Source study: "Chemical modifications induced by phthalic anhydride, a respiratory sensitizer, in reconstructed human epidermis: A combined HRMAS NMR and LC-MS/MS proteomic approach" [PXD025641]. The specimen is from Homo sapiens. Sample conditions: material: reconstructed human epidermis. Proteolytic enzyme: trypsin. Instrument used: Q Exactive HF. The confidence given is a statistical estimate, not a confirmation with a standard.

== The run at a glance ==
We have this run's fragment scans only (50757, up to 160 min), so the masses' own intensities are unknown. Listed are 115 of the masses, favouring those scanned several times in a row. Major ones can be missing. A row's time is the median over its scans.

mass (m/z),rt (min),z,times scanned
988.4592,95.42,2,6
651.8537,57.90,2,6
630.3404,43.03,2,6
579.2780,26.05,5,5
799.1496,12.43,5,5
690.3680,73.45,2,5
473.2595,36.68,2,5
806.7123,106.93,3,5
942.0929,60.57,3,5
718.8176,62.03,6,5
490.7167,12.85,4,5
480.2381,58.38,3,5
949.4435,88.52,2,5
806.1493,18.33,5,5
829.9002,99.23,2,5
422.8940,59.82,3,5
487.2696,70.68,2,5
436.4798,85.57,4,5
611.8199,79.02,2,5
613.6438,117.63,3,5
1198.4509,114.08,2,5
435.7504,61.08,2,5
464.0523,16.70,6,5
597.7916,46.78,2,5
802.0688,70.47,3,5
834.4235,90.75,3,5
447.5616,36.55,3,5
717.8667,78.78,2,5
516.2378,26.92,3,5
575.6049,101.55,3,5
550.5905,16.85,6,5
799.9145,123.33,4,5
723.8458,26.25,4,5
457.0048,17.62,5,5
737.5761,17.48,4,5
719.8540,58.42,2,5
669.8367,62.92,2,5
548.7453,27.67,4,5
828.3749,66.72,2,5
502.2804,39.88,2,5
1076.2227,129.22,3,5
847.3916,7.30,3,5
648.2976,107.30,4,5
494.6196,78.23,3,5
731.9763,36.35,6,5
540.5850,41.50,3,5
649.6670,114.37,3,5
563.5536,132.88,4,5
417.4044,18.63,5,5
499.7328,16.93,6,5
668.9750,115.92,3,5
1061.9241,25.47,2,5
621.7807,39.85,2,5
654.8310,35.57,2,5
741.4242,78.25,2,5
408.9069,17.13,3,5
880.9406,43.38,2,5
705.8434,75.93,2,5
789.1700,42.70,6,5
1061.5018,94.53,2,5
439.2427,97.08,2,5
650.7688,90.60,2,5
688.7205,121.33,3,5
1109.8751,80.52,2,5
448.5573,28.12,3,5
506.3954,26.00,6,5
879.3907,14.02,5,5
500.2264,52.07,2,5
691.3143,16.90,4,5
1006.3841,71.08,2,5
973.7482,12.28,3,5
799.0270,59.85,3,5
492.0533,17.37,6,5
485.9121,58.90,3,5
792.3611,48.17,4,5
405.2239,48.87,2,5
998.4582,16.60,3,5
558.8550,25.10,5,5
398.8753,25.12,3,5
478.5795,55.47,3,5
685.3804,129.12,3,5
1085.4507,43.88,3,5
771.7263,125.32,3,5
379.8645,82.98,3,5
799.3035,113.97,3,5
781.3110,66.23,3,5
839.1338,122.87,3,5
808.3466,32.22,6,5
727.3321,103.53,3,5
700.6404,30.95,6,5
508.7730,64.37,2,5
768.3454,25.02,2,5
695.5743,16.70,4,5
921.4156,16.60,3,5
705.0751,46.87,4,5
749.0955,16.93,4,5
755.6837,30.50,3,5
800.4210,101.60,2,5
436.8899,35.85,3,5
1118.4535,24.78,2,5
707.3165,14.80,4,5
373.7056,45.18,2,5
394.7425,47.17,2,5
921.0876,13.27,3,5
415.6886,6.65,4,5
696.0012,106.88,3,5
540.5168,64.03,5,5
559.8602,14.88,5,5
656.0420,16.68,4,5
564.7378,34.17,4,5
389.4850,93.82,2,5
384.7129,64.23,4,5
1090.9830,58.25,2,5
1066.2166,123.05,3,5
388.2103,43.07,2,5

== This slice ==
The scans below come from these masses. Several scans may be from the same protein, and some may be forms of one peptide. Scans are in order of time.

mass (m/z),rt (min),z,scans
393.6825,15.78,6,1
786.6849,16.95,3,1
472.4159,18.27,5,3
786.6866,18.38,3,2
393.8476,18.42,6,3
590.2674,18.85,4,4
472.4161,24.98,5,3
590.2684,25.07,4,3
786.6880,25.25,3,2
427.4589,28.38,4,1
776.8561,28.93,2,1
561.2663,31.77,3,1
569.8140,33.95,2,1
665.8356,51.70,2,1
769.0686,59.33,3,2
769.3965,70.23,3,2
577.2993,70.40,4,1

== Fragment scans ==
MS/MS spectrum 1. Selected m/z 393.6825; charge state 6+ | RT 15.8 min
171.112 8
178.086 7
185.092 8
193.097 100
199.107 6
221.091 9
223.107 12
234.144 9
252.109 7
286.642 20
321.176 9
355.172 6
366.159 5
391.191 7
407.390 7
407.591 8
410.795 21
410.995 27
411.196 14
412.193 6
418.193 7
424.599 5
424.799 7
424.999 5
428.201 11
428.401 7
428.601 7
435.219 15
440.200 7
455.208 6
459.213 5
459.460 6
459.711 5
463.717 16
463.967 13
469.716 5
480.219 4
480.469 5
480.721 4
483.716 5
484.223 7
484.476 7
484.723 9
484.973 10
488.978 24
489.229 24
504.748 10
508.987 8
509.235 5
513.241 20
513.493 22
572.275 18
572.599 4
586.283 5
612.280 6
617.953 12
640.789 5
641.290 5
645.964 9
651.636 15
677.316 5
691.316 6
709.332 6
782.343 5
Ion assignments: 234.144 -> y2, 321.176 -> y3, 435.219 -> y4, 572.275 -> y5, 286.642 -> y5(2+), 709.332 -> y6, 355.172 -> y6(2+), 412.193 -> y7(2+), 504.748 -> y9(2+), 586.283 -> y10(2+), 391.191 -> y10(3+), 617.953 -> y15(3+), 651.636 -> y16(3+), 221.091 -> b2, 418.193 -> y4-17, 193.097 -> a2
Interpretation: GYSPTHREEEYGKNHHNSSK
Confidence: 0.99
Other candidates: nothing close
Protein: Filaggrin (FLG, P20930)

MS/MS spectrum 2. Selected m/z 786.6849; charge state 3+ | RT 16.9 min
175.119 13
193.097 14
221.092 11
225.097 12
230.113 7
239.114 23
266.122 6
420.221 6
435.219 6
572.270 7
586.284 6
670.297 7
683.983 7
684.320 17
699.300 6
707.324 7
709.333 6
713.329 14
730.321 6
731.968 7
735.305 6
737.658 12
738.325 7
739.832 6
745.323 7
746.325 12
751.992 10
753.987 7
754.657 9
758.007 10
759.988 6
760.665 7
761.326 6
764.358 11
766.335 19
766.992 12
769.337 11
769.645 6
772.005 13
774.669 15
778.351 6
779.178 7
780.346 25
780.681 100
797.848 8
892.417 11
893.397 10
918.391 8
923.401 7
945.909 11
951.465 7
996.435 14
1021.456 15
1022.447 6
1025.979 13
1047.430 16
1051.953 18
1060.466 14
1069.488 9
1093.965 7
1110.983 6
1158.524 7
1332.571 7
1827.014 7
Against scan 1, this peptide measures about 0.98 Da heavier. Recurring here: that scan's b2, y4, y5, y6 and y10(2+).
Ion assignments: 435.219 -> y4, 572.270 -> y5, 709.333 -> y6, 951.465 -> y8, 586.284 -> y10(2+), 1025.979 -> y17(2+), 1069.488 -> y18(2+), 713.329 -> y18(3+), 221.092 -> b2, 918.391 -> y15-17(2+), 1060.466 -> y18-18(2+), 1332.571 -> b11-18, 193.097 -> a2, 780.681 -> precursor-18(3+)
Interpretation: GYSPTHR[Deamidated]EEEYGKNHHNSSK
Confidence: 0.50
Other candidates: GYSPTHREEEYGKN[Deamidated]HHNSSK, 0.05
The doubt is over which residue is modified.
Protein: Filaggrin (FLG, P20930), if the peptide is right

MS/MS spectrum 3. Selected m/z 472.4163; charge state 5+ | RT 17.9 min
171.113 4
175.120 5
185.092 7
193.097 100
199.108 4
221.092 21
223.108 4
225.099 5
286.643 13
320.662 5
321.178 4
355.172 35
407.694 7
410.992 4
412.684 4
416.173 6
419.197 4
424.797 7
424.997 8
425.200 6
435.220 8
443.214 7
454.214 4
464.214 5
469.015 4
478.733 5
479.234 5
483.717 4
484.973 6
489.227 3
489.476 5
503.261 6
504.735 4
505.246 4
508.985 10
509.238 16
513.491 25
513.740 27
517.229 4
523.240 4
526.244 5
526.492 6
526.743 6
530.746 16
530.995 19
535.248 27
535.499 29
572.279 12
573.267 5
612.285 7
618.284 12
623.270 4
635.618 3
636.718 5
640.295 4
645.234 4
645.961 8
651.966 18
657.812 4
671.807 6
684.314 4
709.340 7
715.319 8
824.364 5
Against scan 1, the neutral mass is about 0.99 Da heavier. Shared peaks include that scan's b2, y3, y4, y5, y5(2+), y6 and y6(2+). Shifted by that mass, divided by the ion's charge: that scan's y7(2+) to 412.684, y9(2+) to 505.246, y15(3+) to 618.284, y16(3+) to 651.966.
Ion assignments: 321.178 -> y3, 435.220 -> y4, 572.279 -> y5, 286.643 -> y5(2+), 709.340 -> y6, 355.172 -> y6(2+), 824.364 -> y7, 412.684 -> y7(2+), 505.246 -> y9(2+), 618.284 -> y15(3+), 651.966 -> y16(3+), 684.314 -> y17(3+), 410.992 -> y17(5+), 221.092 -> b2, 193.097 -> a2, 469.015 -> precursor-17(5+), 464.214 -> internal YGKN[Deamidated]
Interpretation: GYSPTHREEEYGKN[Deamidated]HHNSSK
Confidence: 0.98
Other candidates: nothing close
Protein: Filaggrin (FLG, P20930)

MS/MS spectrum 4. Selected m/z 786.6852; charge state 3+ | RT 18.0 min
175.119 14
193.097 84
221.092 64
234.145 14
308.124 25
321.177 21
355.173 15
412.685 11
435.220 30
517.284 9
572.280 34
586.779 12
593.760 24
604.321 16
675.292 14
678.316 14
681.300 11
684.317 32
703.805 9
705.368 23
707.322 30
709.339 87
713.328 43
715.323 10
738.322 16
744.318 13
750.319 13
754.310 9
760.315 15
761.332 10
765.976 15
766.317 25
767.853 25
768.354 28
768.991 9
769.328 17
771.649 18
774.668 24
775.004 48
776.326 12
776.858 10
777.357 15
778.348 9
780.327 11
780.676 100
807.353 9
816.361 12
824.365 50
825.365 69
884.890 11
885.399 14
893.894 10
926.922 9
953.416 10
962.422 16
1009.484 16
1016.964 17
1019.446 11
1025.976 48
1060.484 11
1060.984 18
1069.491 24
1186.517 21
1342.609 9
The same neutral mass as scan 3, at another charge and at about the same time. Recurring here: that scan's y3, y4, y5, y6, y6(2+), y7, y7(2+) and y17(3+).
Ion assignments: 234.145 -> y2, 321.177 -> y3, 435.220 -> y4, 572.280 -> y5, 709.339 -> y6, 355.173 -> y6(2+), 824.365 -> y7, 412.685 -> y7(2+), 1009.484 -> y9, 586.779 -> y10(2+), 926.922 -> y15(2+), 1025.976 -> y17(2+), 684.317 -> y17(3+), 1069.491 -> y18(2+), 713.328 -> y18(3+), 221.092 -> b2, 308.124 -> b3, 1186.517 -> b10, 593.760 -> b10(2+), 675.292 -> b11(2+), 703.805 -> b12(2+), 767.853 -> b13(2+), 825.365 -> b14(2+), 893.894 -> b15(2+), 962.422 -> b16(2+), 1019.446 -> b17(2+), 1016.964 -> y17-18(2+), 1060.484 -> y18-18(2+), 816.361 -> b14-18(2+), 884.890 -> b15-18(2+), 953.416 -> b16-18(2+), 193.097 -> a2, 768.354 -> b13(2+) 13C, 885.399 -> b15-18(2+) 13C, 1060.984 -> y18-18(2+) 13C
Interpretation: GYSPTHREEEYGKN[Deamidated]HHNSSK
Confidence: 0.99
Other candidates: nothing close
Protein: Filaggrin (FLG, P20930)

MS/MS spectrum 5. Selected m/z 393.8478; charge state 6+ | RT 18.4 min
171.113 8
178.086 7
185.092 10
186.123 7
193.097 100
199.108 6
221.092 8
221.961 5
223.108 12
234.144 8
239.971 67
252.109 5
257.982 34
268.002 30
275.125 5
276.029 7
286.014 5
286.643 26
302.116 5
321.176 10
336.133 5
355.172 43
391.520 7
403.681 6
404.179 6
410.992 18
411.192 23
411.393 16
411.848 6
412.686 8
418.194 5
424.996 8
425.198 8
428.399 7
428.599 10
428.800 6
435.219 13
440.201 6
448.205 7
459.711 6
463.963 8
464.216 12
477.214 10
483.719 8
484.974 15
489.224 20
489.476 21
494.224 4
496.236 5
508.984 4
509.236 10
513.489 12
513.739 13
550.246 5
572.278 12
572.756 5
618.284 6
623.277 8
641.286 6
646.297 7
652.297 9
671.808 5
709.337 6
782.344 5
Same neutral mass as scan 3, at another charge. Shared peaks include that scan's y3, y4, y5, y5(2+), y6, y6(2+), y7(2+) and y15(3+).
Ion assignments: 234.144 -> y2, 321.176 -> y3, 435.219 -> y4, 572.278 -> y5, 286.643 -> y5(2+), 709.337 -> y6, 355.172 -> y6(2+), 412.686 -> y7(2+), 391.520 -> y10(3+), 618.284 -> y15(3+), 221.092 -> b2, 418.194 -> y4-17, 403.681 -> y7-18(2+), 496.236 -> y9-18(2+), 193.097 -> a2, 464.216 -> internal YGKN[Deamidated], 404.179 -> y7-18(2+) 13C
Interpretation: GYSPTHREEEYGKN[Deamidated]HHNSSK
Confidence: 0.70
Other candidates: GYSPTHR[Deamidated]EEEYGKNHHNSSK, 0.15
The doubt is over which residue is modified.
Protein: Filaggrin (FLG, P20930)

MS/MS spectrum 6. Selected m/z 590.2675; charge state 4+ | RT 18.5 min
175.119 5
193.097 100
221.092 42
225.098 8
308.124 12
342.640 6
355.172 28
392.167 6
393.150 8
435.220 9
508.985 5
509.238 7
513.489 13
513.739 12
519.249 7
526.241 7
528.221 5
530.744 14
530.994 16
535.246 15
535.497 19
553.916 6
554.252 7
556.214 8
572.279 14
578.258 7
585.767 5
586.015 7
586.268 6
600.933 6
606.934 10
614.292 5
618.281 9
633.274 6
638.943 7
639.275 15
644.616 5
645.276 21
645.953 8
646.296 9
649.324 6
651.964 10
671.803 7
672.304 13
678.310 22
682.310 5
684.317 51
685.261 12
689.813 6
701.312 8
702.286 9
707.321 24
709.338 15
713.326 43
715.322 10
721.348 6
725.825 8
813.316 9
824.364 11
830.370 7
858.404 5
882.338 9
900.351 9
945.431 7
The same neutral mass as scan 3, in a different charge state. The peaks in common include scan 3's y4, y5, y6, y6(2+), y7, y15(3+), y16(3+) and y17(3+).
Ion assignments: 435.220 -> y4, 572.279 -> y5, 709.338 -> y6, 355.172 -> y6(2+), 824.364 -> y7, 618.281 -> y15(3+), 651.964 -> y16(3+), 684.317 -> y17(3+), 513.489 -> y17(4+), 713.326 -> y18(3+), 535.246 -> y18(4+), 221.092 -> b2, 308.124 -> b3, 578.258 -> y10-17(2+), 193.097 -> a2, 585.767 -> precursor-18(4+), 586.015 -> precursor-17(4+), 513.739 -> y17(4+) 13C, 535.497 -> y18(4+) 13C, 586.268 -> precursor-17(4+) 13C
Interpretation: GYSPTHREEEYGKN[Deamidated]HHNSSK
Confidence: 0.65
Other candidates: GYSPTHR[Deamidated]EEEYGKNHHNSSK, 0.20
The doubt is over which residue is modified.
Protein: Filaggrin (FLG, P20930)

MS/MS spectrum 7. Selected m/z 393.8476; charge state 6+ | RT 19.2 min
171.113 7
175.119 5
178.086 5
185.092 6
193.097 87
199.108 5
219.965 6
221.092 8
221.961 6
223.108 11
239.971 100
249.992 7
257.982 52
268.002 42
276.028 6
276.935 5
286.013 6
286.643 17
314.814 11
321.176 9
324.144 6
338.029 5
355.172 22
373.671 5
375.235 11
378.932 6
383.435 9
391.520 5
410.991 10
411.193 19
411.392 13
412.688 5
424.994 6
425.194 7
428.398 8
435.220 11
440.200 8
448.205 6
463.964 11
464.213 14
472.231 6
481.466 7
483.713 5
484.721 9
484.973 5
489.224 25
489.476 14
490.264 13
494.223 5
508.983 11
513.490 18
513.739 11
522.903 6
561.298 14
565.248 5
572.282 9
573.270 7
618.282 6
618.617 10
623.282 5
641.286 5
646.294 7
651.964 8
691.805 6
The same neutral mass as scan 3, in a different charge state. Shared peaks include scan 3's y3, y4, y5, y5(2+), y6(2+), y7(2+), y15(3+) and y16(3+).
Ion assignments: 321.176 -> y3, 435.220 -> y4, 572.282 -> y5, 286.643 -> y5(2+), 355.172 -> y6(2+), 412.688 -> y7(2+), 391.520 -> y10(3+), 618.282 -> y15(3+), 651.964 -> y16(3+), 221.092 -> b2, 193.097 -> a2, 464.213 -> internal YGKN[Deamidated], 618.617 -> y15(3+) 13C
Interpretation: GYSPTHREEEYGKN[Deamidated]HHNSSK
Confidence: 0.65
Other candidates: GYSPTHR[Deamidated]EEEYGKNHHNSSK, 0.15
The doubt is over which residue is modified.
Protein: Filaggrin (FLG, P20930), if the peptide is right

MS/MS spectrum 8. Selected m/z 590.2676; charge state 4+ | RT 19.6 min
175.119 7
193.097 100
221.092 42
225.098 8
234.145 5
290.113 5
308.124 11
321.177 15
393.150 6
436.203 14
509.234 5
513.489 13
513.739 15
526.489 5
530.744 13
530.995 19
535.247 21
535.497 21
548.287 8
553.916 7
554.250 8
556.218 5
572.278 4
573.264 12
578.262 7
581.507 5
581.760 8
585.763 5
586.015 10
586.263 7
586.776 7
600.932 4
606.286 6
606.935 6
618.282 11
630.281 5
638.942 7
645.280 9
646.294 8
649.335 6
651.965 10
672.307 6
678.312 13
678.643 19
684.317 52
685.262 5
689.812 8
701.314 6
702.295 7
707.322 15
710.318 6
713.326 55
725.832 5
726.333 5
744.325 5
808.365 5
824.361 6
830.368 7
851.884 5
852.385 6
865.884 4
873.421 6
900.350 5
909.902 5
Same neutral mass as scan 3, at another charge, but 2 min later. A modification may sit on another residue here, which would move the fragments between the two sites. Recurring here: scan 3's b2, y3, y7, y15(3+), y16(3+) and y17(3+).
Ion assignments: 234.145 -> y2, 321.177 -> y3, 436.203 -> y4, 573.264 -> y5, 710.318 -> y6, 824.361 -> y7, 586.776 -> y10(2+), 618.282 -> y15(3+), 651.965 -> y16(3+), 684.317 -> y17(3+), 513.489 -> y17(4+), 713.326 -> y18(3+), 535.247 -> y18(4+), 221.092 -> b2, 308.124 -> b3, 578.262 -> y10-17(2+), 290.113 -> b3-18, 193.097 -> a2, 585.763 -> precursor-18(4+), 586.015 -> precursor-17(4+), 513.739 -> y17(4+) 13C, 535.497 -> y18(4+) 13C, 586.263 -> precursor-17(4+) 13C
Interpretation: GYSPTHREEEYGKNHHN[Deamidated]SSK
Confidence: 0.98
Other candidates: nothing close
Protein: Filaggrin (FLG, P20930)

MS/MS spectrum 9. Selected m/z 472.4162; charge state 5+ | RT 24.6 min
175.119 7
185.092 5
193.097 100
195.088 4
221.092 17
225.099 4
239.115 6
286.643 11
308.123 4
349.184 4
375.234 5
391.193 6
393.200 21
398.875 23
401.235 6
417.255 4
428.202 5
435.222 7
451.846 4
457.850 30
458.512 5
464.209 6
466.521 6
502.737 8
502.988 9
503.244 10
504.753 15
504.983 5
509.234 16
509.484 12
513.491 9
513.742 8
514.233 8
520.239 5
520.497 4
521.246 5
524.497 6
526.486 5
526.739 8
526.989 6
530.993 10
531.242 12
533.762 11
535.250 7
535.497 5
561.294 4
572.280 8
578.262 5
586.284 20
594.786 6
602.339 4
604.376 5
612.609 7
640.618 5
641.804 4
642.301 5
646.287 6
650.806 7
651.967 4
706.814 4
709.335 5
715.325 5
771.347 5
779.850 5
Same precursor as scan 3, but 7 min later. A modification may sit on another residue here, which would move the fragments between the two sites. The peaks in common include scan 3's b2, y4, y5, y5(2+), y6 and y16(3+).
Ion assignments: 435.222 -> y4, 572.280 -> y5, 286.643 -> y5(2+), 709.335 -> y6, 504.753 -> y9(2+), 586.284 -> y10(2+), 391.193 -> y10(3+), 650.806 -> y11(2+), 715.325 -> y12(2+), 779.850 -> y13(2+), 520.239 -> y13(3+), 651.967 -> y16(3+), 221.092 -> b2, 308.123 -> b3, 641.804 -> y11-18(2+), 706.814 -> y12-17(2+), 193.097 -> a2, 185.092 -> internal SP, 239.115 -> internal TH, 642.301 -> y11-18(2+) 13C
Interpretation: GYSPTHR[Deamidated]EEEYGKNHHNSSK
Confidence: 0.85
Other candidates: nothing close
Protein: Filaggrin (FLG, P20930)

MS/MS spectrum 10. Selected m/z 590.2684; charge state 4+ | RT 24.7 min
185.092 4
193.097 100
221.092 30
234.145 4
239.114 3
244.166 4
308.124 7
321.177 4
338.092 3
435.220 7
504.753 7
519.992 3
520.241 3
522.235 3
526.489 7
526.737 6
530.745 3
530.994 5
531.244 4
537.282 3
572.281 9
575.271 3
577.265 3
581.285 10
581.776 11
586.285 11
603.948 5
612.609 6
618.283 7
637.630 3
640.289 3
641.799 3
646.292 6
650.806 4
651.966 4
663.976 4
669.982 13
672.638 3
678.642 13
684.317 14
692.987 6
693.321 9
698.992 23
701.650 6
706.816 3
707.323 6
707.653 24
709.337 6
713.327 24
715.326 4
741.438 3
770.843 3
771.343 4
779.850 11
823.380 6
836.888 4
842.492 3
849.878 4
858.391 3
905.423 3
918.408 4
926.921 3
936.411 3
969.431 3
Same neutral mass as scan 9, at another charge and at about the same time. Recurring here: scan 9's y5, y6, y9(2+), y10(2+), y11(2+), y12(2+), y13(2+) and y16(3+).
Ion assignments: 234.145 -> y2, 321.177 -> y3, 435.220 -> y4, 572.281 -> y5, 709.337 -> y6, 823.380 -> y7, 504.753 -> y9(2+), 586.285 -> y10(2+), 650.806 -> y11(2+), 715.326 -> y12(2+), 779.850 -> y13(2+), 858.391 -> y14(2+), 926.921 -> y15(2+), 618.283 -> y15(3+), 651.966 -> y16(3+), 684.317 -> y17(3+), 713.327 -> y18(3+), 221.092 -> b2, 308.124 -> b3, 641.799 -> y11-18(2+), 706.816 -> y12-17(2+), 770.843 -> y13-18(2+), 849.878 -> y14-17(2+), 918.408 -> y15-17(2+), 193.097 -> a2, 185.092 -> internal SP, 239.114 -> internal TH, 771.343 -> y13-18(2+) 13C
Interpretation: GYSPTHR[Deamidated]EEEYGKNHHNSSK
Confidence: 0.90
Other candidates: nothing close
Protein: Filaggrin (FLG, P20930)

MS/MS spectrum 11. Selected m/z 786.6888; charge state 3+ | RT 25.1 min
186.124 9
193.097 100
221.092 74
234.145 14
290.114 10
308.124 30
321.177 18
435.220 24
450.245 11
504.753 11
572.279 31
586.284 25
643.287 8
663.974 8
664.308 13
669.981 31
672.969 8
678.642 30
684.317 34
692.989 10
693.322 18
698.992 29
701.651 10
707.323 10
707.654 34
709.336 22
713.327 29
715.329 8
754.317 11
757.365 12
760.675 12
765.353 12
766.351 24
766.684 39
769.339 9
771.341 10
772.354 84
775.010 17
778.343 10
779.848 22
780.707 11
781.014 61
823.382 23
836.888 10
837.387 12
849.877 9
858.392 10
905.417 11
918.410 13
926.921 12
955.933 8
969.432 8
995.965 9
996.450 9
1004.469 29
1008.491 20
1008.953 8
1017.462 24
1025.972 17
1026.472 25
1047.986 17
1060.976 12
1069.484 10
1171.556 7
The same neutral mass as scan 9, in a different charge state and at about the same time. The peaks in common include that scan's b3, y4, y5, y6, y9(2+), y10(2+), y12(2+) and y13(2+).
Ion assignments: 234.145 -> y2, 321.177 -> y3, 435.220 -> y4, 572.279 -> y5, 709.336 -> y6, 823.382 -> y7, 1008.491 -> y9, 504.753 -> y9(2+), 1171.556 -> y10, 586.284 -> y10(2+), 715.329 -> y12(2+), 779.848 -> y13(2+), 858.392 -> y14(2+), 926.921 -> y15(2+), 1025.972 -> y17(2+), 684.317 -> y17(3+), 1069.484 -> y18(2+), 713.327 -> y18(3+), 221.092 -> b2, 308.124 -> b3, 643.287 -> b6, 771.341 -> y13-17(2+), 849.877 -> y14-17(2+), 918.410 -> y15-17(2+), 1017.462 -> y17-17(2+), 1060.976 -> y18-17(2+), 290.114 -> b3-18, 193.097 -> a2, 781.014 -> precursor-17(3+), 186.124 -> internal GK, 1026.472 -> y17(2+) 13C
Interpretation: GYSPTHR[Deamidated]EEEYGKNHHNSSK
Confidence: 0.90
Other candidates: nothing close
Protein: Filaggrin (FLG, P20930)

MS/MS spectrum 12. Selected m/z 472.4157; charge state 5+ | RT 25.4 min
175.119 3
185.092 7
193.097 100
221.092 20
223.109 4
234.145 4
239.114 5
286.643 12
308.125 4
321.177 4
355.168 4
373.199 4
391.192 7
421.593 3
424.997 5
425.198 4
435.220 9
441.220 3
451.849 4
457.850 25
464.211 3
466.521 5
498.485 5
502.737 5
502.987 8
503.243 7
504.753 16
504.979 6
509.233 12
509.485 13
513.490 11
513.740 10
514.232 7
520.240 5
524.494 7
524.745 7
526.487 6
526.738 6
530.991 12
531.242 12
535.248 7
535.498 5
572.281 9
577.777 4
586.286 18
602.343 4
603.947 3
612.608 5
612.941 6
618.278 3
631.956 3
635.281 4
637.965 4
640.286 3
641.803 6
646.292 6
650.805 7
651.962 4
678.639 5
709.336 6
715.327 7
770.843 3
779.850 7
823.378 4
Same neutral mass as scan 8, in a different charge state, but 6 min later. A modification may sit on another residue here, which would move the fragments between the two sites. The peaks in common include that scan's b2, b3, y2, y3, y15(3+) and y16(3+).
Ion assignments: 234.145 -> y2, 321.177 -> y3, 435.220 -> y4, 572.281 -> y5, 286.643 -> y5(2+), 709.336 -> y6, 355.168 -> y6(2+), 823.378 -> y7, 504.753 -> y9(2+), 586.286 -> y10(2+), 391.192 -> y10(3+), 650.805 -> y11(2+), 715.327 -> y12(2+), 779.850 -> y13(2+), 520.240 -> y13(3+), 618.278 -> y15(3+), 651.962 -> y16(3+), 221.092 -> b2, 308.125 -> b3, 577.777 -> y10-17(2+), 641.803 -> y11-18(2+), 770.843 -> y13-18(2+), 193.097 -> a2, 185.092 -> internal SP, 239.114 -> internal TH
Interpretation: GYSPTHR[Deamidated]EEEYGKNHHNSSK
Confidence: 0.90
Other candidates: nothing close
Protein: Filaggrin (FLG, P20930)

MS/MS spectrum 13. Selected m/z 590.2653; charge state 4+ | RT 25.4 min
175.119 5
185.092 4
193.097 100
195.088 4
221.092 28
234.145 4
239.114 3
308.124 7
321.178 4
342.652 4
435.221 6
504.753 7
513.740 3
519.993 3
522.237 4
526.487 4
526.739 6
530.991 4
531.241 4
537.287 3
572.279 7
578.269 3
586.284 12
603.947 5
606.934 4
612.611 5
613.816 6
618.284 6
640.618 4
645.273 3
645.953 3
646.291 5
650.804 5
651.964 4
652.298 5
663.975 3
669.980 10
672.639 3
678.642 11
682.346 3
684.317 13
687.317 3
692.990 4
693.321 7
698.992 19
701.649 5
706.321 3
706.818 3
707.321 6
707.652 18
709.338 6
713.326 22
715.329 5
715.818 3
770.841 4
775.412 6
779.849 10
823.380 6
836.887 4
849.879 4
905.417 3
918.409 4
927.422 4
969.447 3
Same neutral mass as scan 4, at another charge, but 7 min later. A modification may sit on another residue here, which would move the fragments between the two sites. Recurring here: scan 4's b3, y2, y3, y4, y5, y6, y17(3+) and y18(3+).
Ion assignments: 234.145 -> y2, 321.178 -> y3, 435.221 -> y4, 572.279 -> y5, 709.338 -> y6, 823.380 -> y7, 504.753 -> y9(2+), 586.284 -> y10(2+), 650.804 -> y11(2+), 715.329 -> y12(2+), 779.849 -> y13(2+), 618.284 -> y15(3+), 651.964 -> y16(3+), 684.317 -> y17(3+), 713.326 -> y18(3+), 221.092 -> b2, 308.124 -> b3, 706.321 -> y12-18(2+), 706.818 -> y12-17(2+), 770.841 -> y13-18(2+), 849.879 -> y14-17(2+), 918.409 -> y15-17(2+), 193.097 -> a2, 185.092 -> internal SP, 239.114 -> internal TH, 652.298 -> y16(3+) 13C
Interpretation: GYSPTHR[Deamidated]EEEYGKNHHNSSK
Confidence: 0.85
Other candidates: nothing close
Protein: Filaggrin (FLG, P20930)

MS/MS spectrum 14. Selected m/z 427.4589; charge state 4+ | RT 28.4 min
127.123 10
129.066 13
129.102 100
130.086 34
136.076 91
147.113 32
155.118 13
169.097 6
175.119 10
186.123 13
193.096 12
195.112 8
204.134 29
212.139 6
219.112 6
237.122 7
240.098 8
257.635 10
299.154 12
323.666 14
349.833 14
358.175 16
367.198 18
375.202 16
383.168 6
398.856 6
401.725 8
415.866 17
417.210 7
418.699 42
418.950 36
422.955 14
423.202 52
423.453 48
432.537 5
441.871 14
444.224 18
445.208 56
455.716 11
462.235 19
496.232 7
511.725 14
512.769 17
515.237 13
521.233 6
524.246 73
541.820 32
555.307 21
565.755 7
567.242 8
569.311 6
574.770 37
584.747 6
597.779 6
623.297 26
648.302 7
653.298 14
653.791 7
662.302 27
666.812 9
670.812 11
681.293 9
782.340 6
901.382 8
Ion assignments: 147.113 -> y1, 204.134 -> y2, 367.198 -> y3, 455.716 -> y7(2+), 524.246 -> y8(2+), 349.833 -> y8(3+), 574.770 -> y9(2+), 623.297 -> y10(2+), 415.866 -> y10(3+), 666.812 -> y11(2+), 155.118 -> b1, 212.139 -> b2, 375.202 -> b3, 462.235 -> b4, 670.812 -> b11(2+), 129.102 -> y1-18, 130.086 -> y1-17, 186.123 -> y2-18, 515.237 -> y8-18(2+), 195.112 -> b2-17, 358.175 -> b3-17, 444.224 -> b4-18, 445.208 -> b4-17, 597.779 -> b10-17(2+), 662.302 -> b11-17(2+), 127.123 -> a1, 422.955 -> precursor-18(4+), 423.202 -> precursor-17(4+), 136.076 -> imm. Y, 423.453 -> precursor-17(4+) 13C
Interpretation: [Delta:H(2)C(2)]-KGYSPTHREEEYGK
Confidence: 0.90
Other candidates: nothing close
Protein: Filaggrin (FLG, P20930)

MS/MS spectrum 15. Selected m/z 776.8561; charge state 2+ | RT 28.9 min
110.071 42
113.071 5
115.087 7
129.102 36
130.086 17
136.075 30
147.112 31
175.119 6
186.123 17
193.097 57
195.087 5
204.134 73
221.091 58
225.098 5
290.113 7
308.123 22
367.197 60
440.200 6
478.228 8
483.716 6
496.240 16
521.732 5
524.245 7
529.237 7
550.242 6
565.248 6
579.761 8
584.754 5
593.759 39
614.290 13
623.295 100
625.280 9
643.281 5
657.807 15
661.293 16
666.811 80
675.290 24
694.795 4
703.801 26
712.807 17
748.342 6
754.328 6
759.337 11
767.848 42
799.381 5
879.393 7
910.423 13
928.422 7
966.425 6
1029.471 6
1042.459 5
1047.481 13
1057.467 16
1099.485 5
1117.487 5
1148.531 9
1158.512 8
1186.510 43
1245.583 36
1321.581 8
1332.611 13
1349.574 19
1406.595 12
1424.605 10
Against scan 14, the neutral mass is about 154.11 Da lighter. Shared peaks include that scan's y1, y2, y3, y8(2+), y10(2+) and y11(2+). Moved by the same mass, divided by the ion's charge: scan 14's b3 to 221.091 (b2 here), b4 to 308.123 (b3 here), b11(2+) to 593.759 (b10(2+) here).
Ion assignments: 147.112 -> y1, 204.134 -> y2, 367.197 -> y3, 496.240 -> y4, 625.280 -> y5, 754.328 -> y6, 910.423 -> y7, 1047.481 -> y8, 524.245 -> y8(2+), 1148.531 -> y9, 1245.583 -> y10, 623.295 -> y10(2+), 1332.611 -> y11, 666.811 -> y11(2+), 748.342 -> y12(2+), 221.091 -> b2, 308.123 -> b3, 643.281 -> b6, 799.381 -> b7, 928.422 -> b8, 1057.467 -> b9, 529.237 -> b9(2+), 1186.510 -> b10, 593.759 -> b10(2+), 1349.574 -> b11, 675.290 -> b11(2+), 1406.595 -> b12, 703.801 -> b12(2+), 129.102 -> y1-18, 130.086 -> y1-17, 186.123 -> y2-18, 478.228 -> y4-18, 1029.471 -> y8-18, 614.290 -> y10-18(2+), 657.807 -> y11-18(2+), 290.113 -> b3-18, 584.754 -> b10-18(2+), 694.795 -> b12-18(2+), 193.097 -> a2, 1158.512 -> a10, 1321.581 -> a11, 767.848 -> precursor-18(2+), 110.071 -> imm. H, 136.075 -> imm. Y
Interpretation: GYSPTHREEEYGK
Confidence: 0.99
Other candidates: nothing close
Protein: Filaggrin (FLG, P20930)

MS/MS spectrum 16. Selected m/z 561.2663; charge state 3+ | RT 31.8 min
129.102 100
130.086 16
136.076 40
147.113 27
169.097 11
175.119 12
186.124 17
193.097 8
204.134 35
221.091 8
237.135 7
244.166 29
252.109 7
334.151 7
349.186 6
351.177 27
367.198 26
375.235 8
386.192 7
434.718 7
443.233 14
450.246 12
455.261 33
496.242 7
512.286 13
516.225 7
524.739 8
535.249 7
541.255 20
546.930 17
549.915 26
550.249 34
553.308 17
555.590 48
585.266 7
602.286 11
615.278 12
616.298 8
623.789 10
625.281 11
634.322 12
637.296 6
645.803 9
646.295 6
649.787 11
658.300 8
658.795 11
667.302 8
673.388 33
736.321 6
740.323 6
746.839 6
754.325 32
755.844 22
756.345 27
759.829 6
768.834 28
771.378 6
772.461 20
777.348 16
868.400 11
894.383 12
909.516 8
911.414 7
Relative to scan 14, this peptide measures about 25.03 Da lighter. Shared peaks include scan 14's y1, y2 and y3. Shifted by that mass, divided by the ion's charge: scan 14's b11(2+) to 658.300.
Ion assignments: 147.113 -> y1, 204.134 -> y2, 367.198 -> y3, 496.242 -> y4, 625.281 -> y5, 754.325 -> y6, 911.414 -> y7, 524.739 -> y8(2+), 623.789 -> y10(2+), 667.302 -> y11(2+), 777.348 -> y13(2+), 186.124 -> b2, 349.186 -> b3, 634.322 -> b6, 771.378 -> b7, 386.192 -> b7(2+), 658.300 -> b11(2+), 129.102 -> y1-18, 130.086 -> y1-17, 736.321 -> y6-18, 894.383 -> y7-17, 516.225 -> y8-17(2+), 615.278 -> y10-17(2+), 658.795 -> y11-17(2+), 740.323 -> y12-17(2+), 768.834 -> y13-17(2+), 169.097 -> b2-17, 585.266 -> b10-17(2+), 649.787 -> b11-17(2+), 759.829 -> b13-17(2+), 555.590 -> precursor-17(3+), 193.097 -> internal GY-28, 221.091 -> internal GY, 136.076 -> imm. Y
Interpretation: KGYSPTHR[Deamidated]EEEYGK
Confidence: 0.90
Other candidates: nothing close
Protein: Filaggrin (FLG, P20930)

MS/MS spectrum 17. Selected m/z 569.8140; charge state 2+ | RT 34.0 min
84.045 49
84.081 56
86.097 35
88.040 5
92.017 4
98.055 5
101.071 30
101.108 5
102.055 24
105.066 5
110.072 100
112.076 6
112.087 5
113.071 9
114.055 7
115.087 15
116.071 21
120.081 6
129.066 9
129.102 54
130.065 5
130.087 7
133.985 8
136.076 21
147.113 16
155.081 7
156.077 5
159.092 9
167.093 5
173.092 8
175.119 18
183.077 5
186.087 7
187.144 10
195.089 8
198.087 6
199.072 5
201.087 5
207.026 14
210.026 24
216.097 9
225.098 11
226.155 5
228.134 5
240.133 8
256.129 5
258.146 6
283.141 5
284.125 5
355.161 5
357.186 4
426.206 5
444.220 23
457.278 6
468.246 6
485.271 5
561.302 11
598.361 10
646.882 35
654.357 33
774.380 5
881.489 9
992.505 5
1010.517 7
Ion assignments: 147.113 -> y1, 357.186 -> y3, 444.220 -> y4, 654.357 -> y6, 881.489 -> y8, 1010.517 -> y9, 258.146 -> b2, 485.271 -> b4, 992.505 -> b9, 129.102 -> y1-18, 130.087 -> y1-17, 283.141 -> y2-17, 426.206 -> y4-18, 240.133 -> b2-18, 355.161 -> b3-17, 468.246 -> b4-17, 101.108 -> a1, 457.278 -> a4, 561.302 -> precursor-17(2+), 84.045 -> imm. E-18, 84.081 -> imm. K-17, 86.097 -> imm. L/I, 102.055 -> imm. E, 110.072 -> imm. H
Interpretation: KENLPISGH[Oxidation]K
Confidence: 0.75
Other candidates: nothing close
Protein: Filaggrin (FLG, P20930), if the peptide is right

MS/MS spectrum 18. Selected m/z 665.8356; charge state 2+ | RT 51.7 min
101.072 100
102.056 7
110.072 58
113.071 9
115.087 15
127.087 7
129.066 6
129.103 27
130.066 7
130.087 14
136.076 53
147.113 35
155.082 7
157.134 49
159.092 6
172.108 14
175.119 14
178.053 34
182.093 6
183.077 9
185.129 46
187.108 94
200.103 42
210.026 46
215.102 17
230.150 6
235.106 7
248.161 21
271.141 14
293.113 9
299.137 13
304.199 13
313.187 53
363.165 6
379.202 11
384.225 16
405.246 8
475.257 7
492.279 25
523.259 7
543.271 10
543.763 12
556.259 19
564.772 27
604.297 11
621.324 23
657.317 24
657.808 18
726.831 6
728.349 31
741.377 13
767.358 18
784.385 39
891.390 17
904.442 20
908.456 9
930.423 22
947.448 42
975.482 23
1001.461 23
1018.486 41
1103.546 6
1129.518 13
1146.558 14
Ion assignments: 147.113 -> y1, 304.199 -> y2, 405.246 -> y3, 492.279 -> y4, 621.324 -> y5, 784.385 -> y6, 947.448 -> y7, 1018.486 -> y8, 185.129 -> b2, 313.187 -> b3, 384.225 -> b4, 129.103 -> y1-18, 130.087 -> y1-17, 475.257 -> y4-17, 604.297 -> y5-17, 767.358 -> y6-17, 930.423 -> y7-17, 1001.461 -> y8-17, 1129.518 -> y9-17, 564.772 -> y9-18(2+), 157.134 -> a2, 657.317 -> precursor-17(2+), 172.108 -> internal AQ-28, 200.103 -> internal AQ, 271.141 -> internal AQA, 293.113 -> internal YE, 363.165 -> internal QAY, 101.072 -> imm. Q, 102.056 -> imm. E, 136.076 -> imm. Y
Interpretation: LAQAYYESTR[Deamidated]K
Confidence: 0.90
Other candidates: nothing close
Protein: Filaggrin (FLG, P20930)

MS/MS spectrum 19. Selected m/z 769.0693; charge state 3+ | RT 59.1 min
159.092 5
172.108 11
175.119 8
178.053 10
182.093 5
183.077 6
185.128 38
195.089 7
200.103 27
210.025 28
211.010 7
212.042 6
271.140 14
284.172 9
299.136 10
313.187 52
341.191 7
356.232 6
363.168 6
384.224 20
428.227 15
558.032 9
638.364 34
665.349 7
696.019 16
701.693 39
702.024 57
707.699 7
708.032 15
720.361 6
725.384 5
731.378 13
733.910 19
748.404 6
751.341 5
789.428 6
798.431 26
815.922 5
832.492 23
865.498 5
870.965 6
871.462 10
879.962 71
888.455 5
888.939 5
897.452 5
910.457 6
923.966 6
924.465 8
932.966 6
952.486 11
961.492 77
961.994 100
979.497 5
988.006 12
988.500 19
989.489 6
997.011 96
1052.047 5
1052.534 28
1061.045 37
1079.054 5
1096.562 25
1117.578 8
Relative to scan 18, this peptide measures about 974.53 Da heavier. Shared peaks include scan 18's b2, b3 and b4.
Ion assignments: 284.172 -> y2, 341.191 -> y3, 428.227 -> y4, 638.364 -> y6, 865.498 -> y8, 733.910 -> y13(2+), 798.431 -> y14(2+), 879.962 -> y15(2+), 961.492 -> y16(2+), 997.011 -> y17(2+), 1061.045 -> y18(2+), 707.699 -> y18(3+), 1096.562 -> y19(2+), 731.378 -> y19(3+), 185.128 -> b2, 313.187 -> b3, 384.224 -> b4, 789.428 -> y14-18(2+), 870.965 -> y15-18(2+), 952.486 -> y16-18(2+), 988.006 -> y17-18(2+), 988.500 -> y17-17(2+), 1052.047 -> y18-18(2+), 1052.534 -> y18-17(2+), 356.232 -> a4, 172.108 -> internal AQ-28, 195.089 -> internal GH, 200.103 -> internal AQ, 271.140 -> internal AQA, 363.168 -> internal QAY, 708.032 -> y18(3+) 13C, 871.462 -> y15-18(2+) 13C, 961.994 -> y16(2+) 13C
Interpretation: LAQAYYESTRKENLPISGHK
Confidence: 0.99
Other candidates: nothing close
Protein: Filaggrin (FLG, P20930)

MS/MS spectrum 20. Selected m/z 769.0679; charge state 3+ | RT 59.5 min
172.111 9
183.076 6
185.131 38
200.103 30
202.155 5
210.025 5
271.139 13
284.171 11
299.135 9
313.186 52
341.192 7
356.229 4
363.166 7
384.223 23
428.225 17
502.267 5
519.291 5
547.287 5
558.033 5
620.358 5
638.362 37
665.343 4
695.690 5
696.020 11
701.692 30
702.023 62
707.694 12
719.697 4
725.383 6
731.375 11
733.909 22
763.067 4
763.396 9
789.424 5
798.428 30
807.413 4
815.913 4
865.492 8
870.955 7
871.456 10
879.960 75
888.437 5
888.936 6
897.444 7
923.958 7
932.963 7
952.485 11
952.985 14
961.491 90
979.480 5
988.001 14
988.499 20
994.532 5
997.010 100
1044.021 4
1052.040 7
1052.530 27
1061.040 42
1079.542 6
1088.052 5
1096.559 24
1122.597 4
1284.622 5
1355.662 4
Same precursor as scan 19 and at about the same time. Recurring here: scan 19's y14(2+), y15(2+), y16(2+), y17(2+), y18(2+), y18(3+), y19(2+) and y19(3+).
Ion assignments: 284.171 -> y2, 341.192 -> y3, 428.225 -> y4, 638.362 -> y6, 865.492 -> y8, 994.532 -> y9, 733.909 -> y13(2+), 798.428 -> y14(2+), 879.960 -> y15(2+), 961.491 -> y16(2+), 997.010 -> y17(2+), 1061.040 -> y18(2+), 707.694 -> y18(3+), 1096.559 -> y19(2+), 731.375 -> y19(3+), 185.131 -> b2, 313.186 -> b3, 384.223 -> b4, 547.287 -> b5, 789.424 -> y14-18(2+), 870.955 -> y15-18(2+), 952.485 -> y16-18(2+), 952.985 -> y16-17(2+), 988.001 -> y17-18(2+), 988.499 -> y17-17(2+), 1052.040 -> y18-18(2+), 1052.530 -> y18-17(2+), 1088.052 -> y19-17(2+), 356.229 -> a4, 519.291 -> a5, 763.067 -> precursor-18(3+), 763.396 -> precursor-17(3+), 200.103 -> internal AQ, 271.139 -> internal AQA, 363.166 -> internal QAY, 871.456 -> y15-18(2+) 13C
Interpretation: LAQAYYESTRKENLPISGHK
Confidence: 0.99
Other candidates: nothing close
Protein: Filaggrin (FLG, P20930)

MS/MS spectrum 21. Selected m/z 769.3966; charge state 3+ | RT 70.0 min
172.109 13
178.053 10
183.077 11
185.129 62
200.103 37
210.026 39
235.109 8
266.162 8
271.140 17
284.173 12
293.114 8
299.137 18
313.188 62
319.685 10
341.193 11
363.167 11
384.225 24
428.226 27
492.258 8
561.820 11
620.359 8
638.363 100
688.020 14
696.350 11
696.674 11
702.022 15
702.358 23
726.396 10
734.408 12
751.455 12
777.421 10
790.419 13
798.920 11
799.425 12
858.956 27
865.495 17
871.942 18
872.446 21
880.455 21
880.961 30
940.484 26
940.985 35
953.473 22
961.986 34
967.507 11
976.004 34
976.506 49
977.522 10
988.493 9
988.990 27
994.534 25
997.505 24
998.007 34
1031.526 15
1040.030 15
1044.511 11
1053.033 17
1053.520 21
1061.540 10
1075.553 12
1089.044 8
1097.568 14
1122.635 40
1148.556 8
Relative to scan 19, the neutral mass is about 0.98 Da heavier. Recurring here: scan 19's b2, b3, b4, y2, y3, y4, y6 and y8. Moved by the same mass, divided by the ion's charge: that scan's y13(2+) to 734.408, y14(2+) to 798.920, y15(2+) to 880.455, y16(2+) to 961.986, y17(2+) to 997.505.
Ion assignments: 284.173 -> y2, 341.193 -> y3, 428.226 -> y4, 638.363 -> y6, 319.685 -> y6(2+), 751.455 -> y7, 865.495 -> y8, 994.534 -> y9, 1122.635 -> y10, 561.820 -> y10(2+), 734.408 -> y13(2+), 798.920 -> y14(2+), 880.455 -> y15(2+), 961.986 -> y16(2+), 997.505 -> y17(2+), 1061.540 -> y18(2+), 185.129 -> b2, 313.188 -> b3, 384.225 -> b4, 266.162 -> y2-18, 620.359 -> y6-18, 871.942 -> y15-17(2+), 953.473 -> y16-17(2+), 988.493 -> y17-18(2+), 988.990 -> y17-17(2+), 172.109 -> internal AQ-28, 200.103 -> internal AQ, 235.109 -> internal AY, 271.140 -> internal AQA, 293.114 -> internal YE, 363.167 -> internal QAY, 492.258 -> internal PISGH, 799.425 -> y14(2+) 13C, 872.446 -> y15-17(2+) 13C, 880.961 -> y15(2+) 13C, 998.007 -> y17(2+) 13C
Interpretation: LAQAYYESTR[Deamidated]KENLPISGHK
Confidence: 0.90
Other candidates: nothing close
Protein: Filaggrin (FLG, P20930)

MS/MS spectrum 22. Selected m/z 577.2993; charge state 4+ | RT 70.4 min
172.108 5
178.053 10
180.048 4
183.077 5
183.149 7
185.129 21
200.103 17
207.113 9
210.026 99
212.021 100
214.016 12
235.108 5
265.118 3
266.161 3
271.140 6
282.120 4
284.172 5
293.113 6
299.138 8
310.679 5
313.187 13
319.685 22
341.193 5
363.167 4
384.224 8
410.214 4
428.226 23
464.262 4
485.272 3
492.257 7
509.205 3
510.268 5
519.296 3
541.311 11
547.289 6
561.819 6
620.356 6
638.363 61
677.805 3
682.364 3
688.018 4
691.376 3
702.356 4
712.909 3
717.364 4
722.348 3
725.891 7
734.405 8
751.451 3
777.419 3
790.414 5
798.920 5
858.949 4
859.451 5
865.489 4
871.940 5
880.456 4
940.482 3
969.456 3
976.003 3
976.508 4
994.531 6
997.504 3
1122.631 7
Same neutral mass as scan 21, at another charge and at about the same time. Recurring here: scan 21's y8, y9, y10, y10(2+), y13(2+), y14(2+), y15(2+) and y17(2+).
Ion assignments: 284.172 -> y2, 341.193 -> y3, 428.226 -> y4, 541.311 -> y5, 638.363 -> y6, 319.685 -> y6(2+), 751.451 -> y7, 865.489 -> y8, 994.531 -> y9, 1122.631 -> y10, 561.819 -> y10(2+), 734.405 -> y13(2+), 798.920 -> y14(2+), 880.456 -> y15(2+), 997.504 -> y17(2+), 185.129 -> b2, 313.187 -> b3, 384.224 -> b4, 547.289 -> b5, 266.161 -> y2-18, 410.214 -> y4-18, 620.356 -> y6-18, 310.679 -> y6-18(2+), 725.891 -> y13-17(2+), 790.414 -> y14-17(2+), 871.940 -> y15-17(2+), 519.296 -> a5, 172.108 -> internal AQ-28, 200.103 -> internal AQ, 207.113 -> internal AY-28, 235.108 -> internal AY, 265.118 -> internal YE-28, 271.140 -> internal AQA, 282.120 -> internal SGH, 293.113 -> internal YE, 363.167 -> internal QAY, 485.272 -> internal KENL, 492.257 -> internal PISGH
Interpretation: LAQAYYESTR[Deamidated]KENLPISGHK
Confidence: 0.90
Other candidates: nothing close
Protein: Filaggrin (FLG, P20930)

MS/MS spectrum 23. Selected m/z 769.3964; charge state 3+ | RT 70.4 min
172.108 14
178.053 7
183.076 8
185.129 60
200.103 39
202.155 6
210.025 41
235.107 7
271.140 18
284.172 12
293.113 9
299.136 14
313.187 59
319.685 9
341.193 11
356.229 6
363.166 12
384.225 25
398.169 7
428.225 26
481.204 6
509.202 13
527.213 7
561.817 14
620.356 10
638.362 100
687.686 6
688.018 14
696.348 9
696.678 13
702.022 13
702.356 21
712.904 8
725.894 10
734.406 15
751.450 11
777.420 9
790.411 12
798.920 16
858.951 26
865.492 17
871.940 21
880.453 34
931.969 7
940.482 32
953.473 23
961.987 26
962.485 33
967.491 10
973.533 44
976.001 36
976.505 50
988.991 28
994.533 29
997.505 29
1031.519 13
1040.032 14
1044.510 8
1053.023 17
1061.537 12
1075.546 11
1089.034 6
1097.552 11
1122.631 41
Same precursor as scan 21 and at about the same time. Shared peaks include that scan's y10, y10(2+), y13(2+), y14(2+), y15(2+), y16(2+), y17(2+) and y18(2+).
Ion assignments: 284.172 -> y2, 341.193 -> y3, 428.225 -> y4, 638.362 -> y6, 319.685 -> y6(2+), 751.450 -> y7, 865.492 -> y8, 994.533 -> y9, 1122.631 -> y10, 561.817 -> y10(2+), 734.406 -> y13(2+), 798.920 -> y14(2+), 880.453 -> y15(2+), 961.987 -> y16(2+), 997.505 -> y17(2+), 1061.537 -> y18(2+), 185.129 -> b2, 313.187 -> b3, 384.225 -> b4, 620.356 -> y6-18, 725.894 -> y13-17(2+), 790.411 -> y14-17(2+), 871.940 -> y15-17(2+), 953.473 -> y16-17(2+), 988.991 -> y17-17(2+), 1053.023 -> y18-17(2+), 356.229 -> a4, 172.108 -> internal AQ-28, 200.103 -> internal AQ, 235.107 -> internal AY, 271.140 -> internal AQA, 293.113 -> internal YE, 363.166 -> internal QAY, 398.169 -> internal AYY, 527.213 -> internal AYYE, 962.485 -> y16(2+) 13C
Interpretation: LAQAYYESTR[Deamidated]KENLPISGHK
Confidence: 0.90
Other candidates: nothing close
Protein: Filaggrin (FLG, P20930)

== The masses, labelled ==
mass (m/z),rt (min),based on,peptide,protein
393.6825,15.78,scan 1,GYSPTHREEEYGKNHHNSSK,FLG
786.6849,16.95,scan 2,GYSPTHR[Deamidated]EEEYGKNHHNSSK (uncertain),"FLG, if the peptide is right"
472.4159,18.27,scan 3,GYSPTHREEEYGKN[Deamidated]HHNSSK,FLG
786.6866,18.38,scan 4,GYSPTHREEEYGKN[Deamidated]HHNSSK,FLG
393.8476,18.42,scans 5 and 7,GYSPTHREEEYGKN[Deamidated]HHNSSK (site uncertain),FLG
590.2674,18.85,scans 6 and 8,GYSPTHREEEYGKNHHN[Deamidated]SSK,FLG
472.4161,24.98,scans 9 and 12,GYSPTHR[Deamidated]EEEYGKNHHNSSK,FLG
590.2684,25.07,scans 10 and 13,GYSPTHR[Deamidated]EEEYGKNHHNSSK,FLG
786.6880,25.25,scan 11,GYSPTHR[Deamidated]EEEYGKNHHNSSK,FLG
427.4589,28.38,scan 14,[Delta:H(2)C(2)]-KGYSPTHREEEYGK,FLG
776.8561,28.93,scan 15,GYSPTHREEEYGK,FLG
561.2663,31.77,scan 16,KGYSPTHR[Deamidated]EEEYGK,FLG
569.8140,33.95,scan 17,KENLPISGH[Oxidation]K (uncertain),"FLG, if the peptide is right"
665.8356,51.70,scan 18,LAQAYYESTR[Deamidated]K,FLG
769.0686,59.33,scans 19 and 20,LAQAYYESTRKENLPISGHK,FLG
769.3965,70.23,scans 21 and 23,LAQAYYESTR[Deamidated]KENLPISGHK,FLG
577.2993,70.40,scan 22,LAQAYYESTR[Deamidated]KENLPISGHK,FLG

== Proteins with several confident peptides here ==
- Scans 1, 3, 4, 5, 6, 8, 9, 10, 11, 12, 13, 14, 15, 16, 18, 19, 20, 21, 22 and 23: 5 peptides of Filaggrin (FLG, P20930). These scans cover residues 81-100 and 162-182 of its 4061 residues. Scans 2, 7 and 17 may belong here too.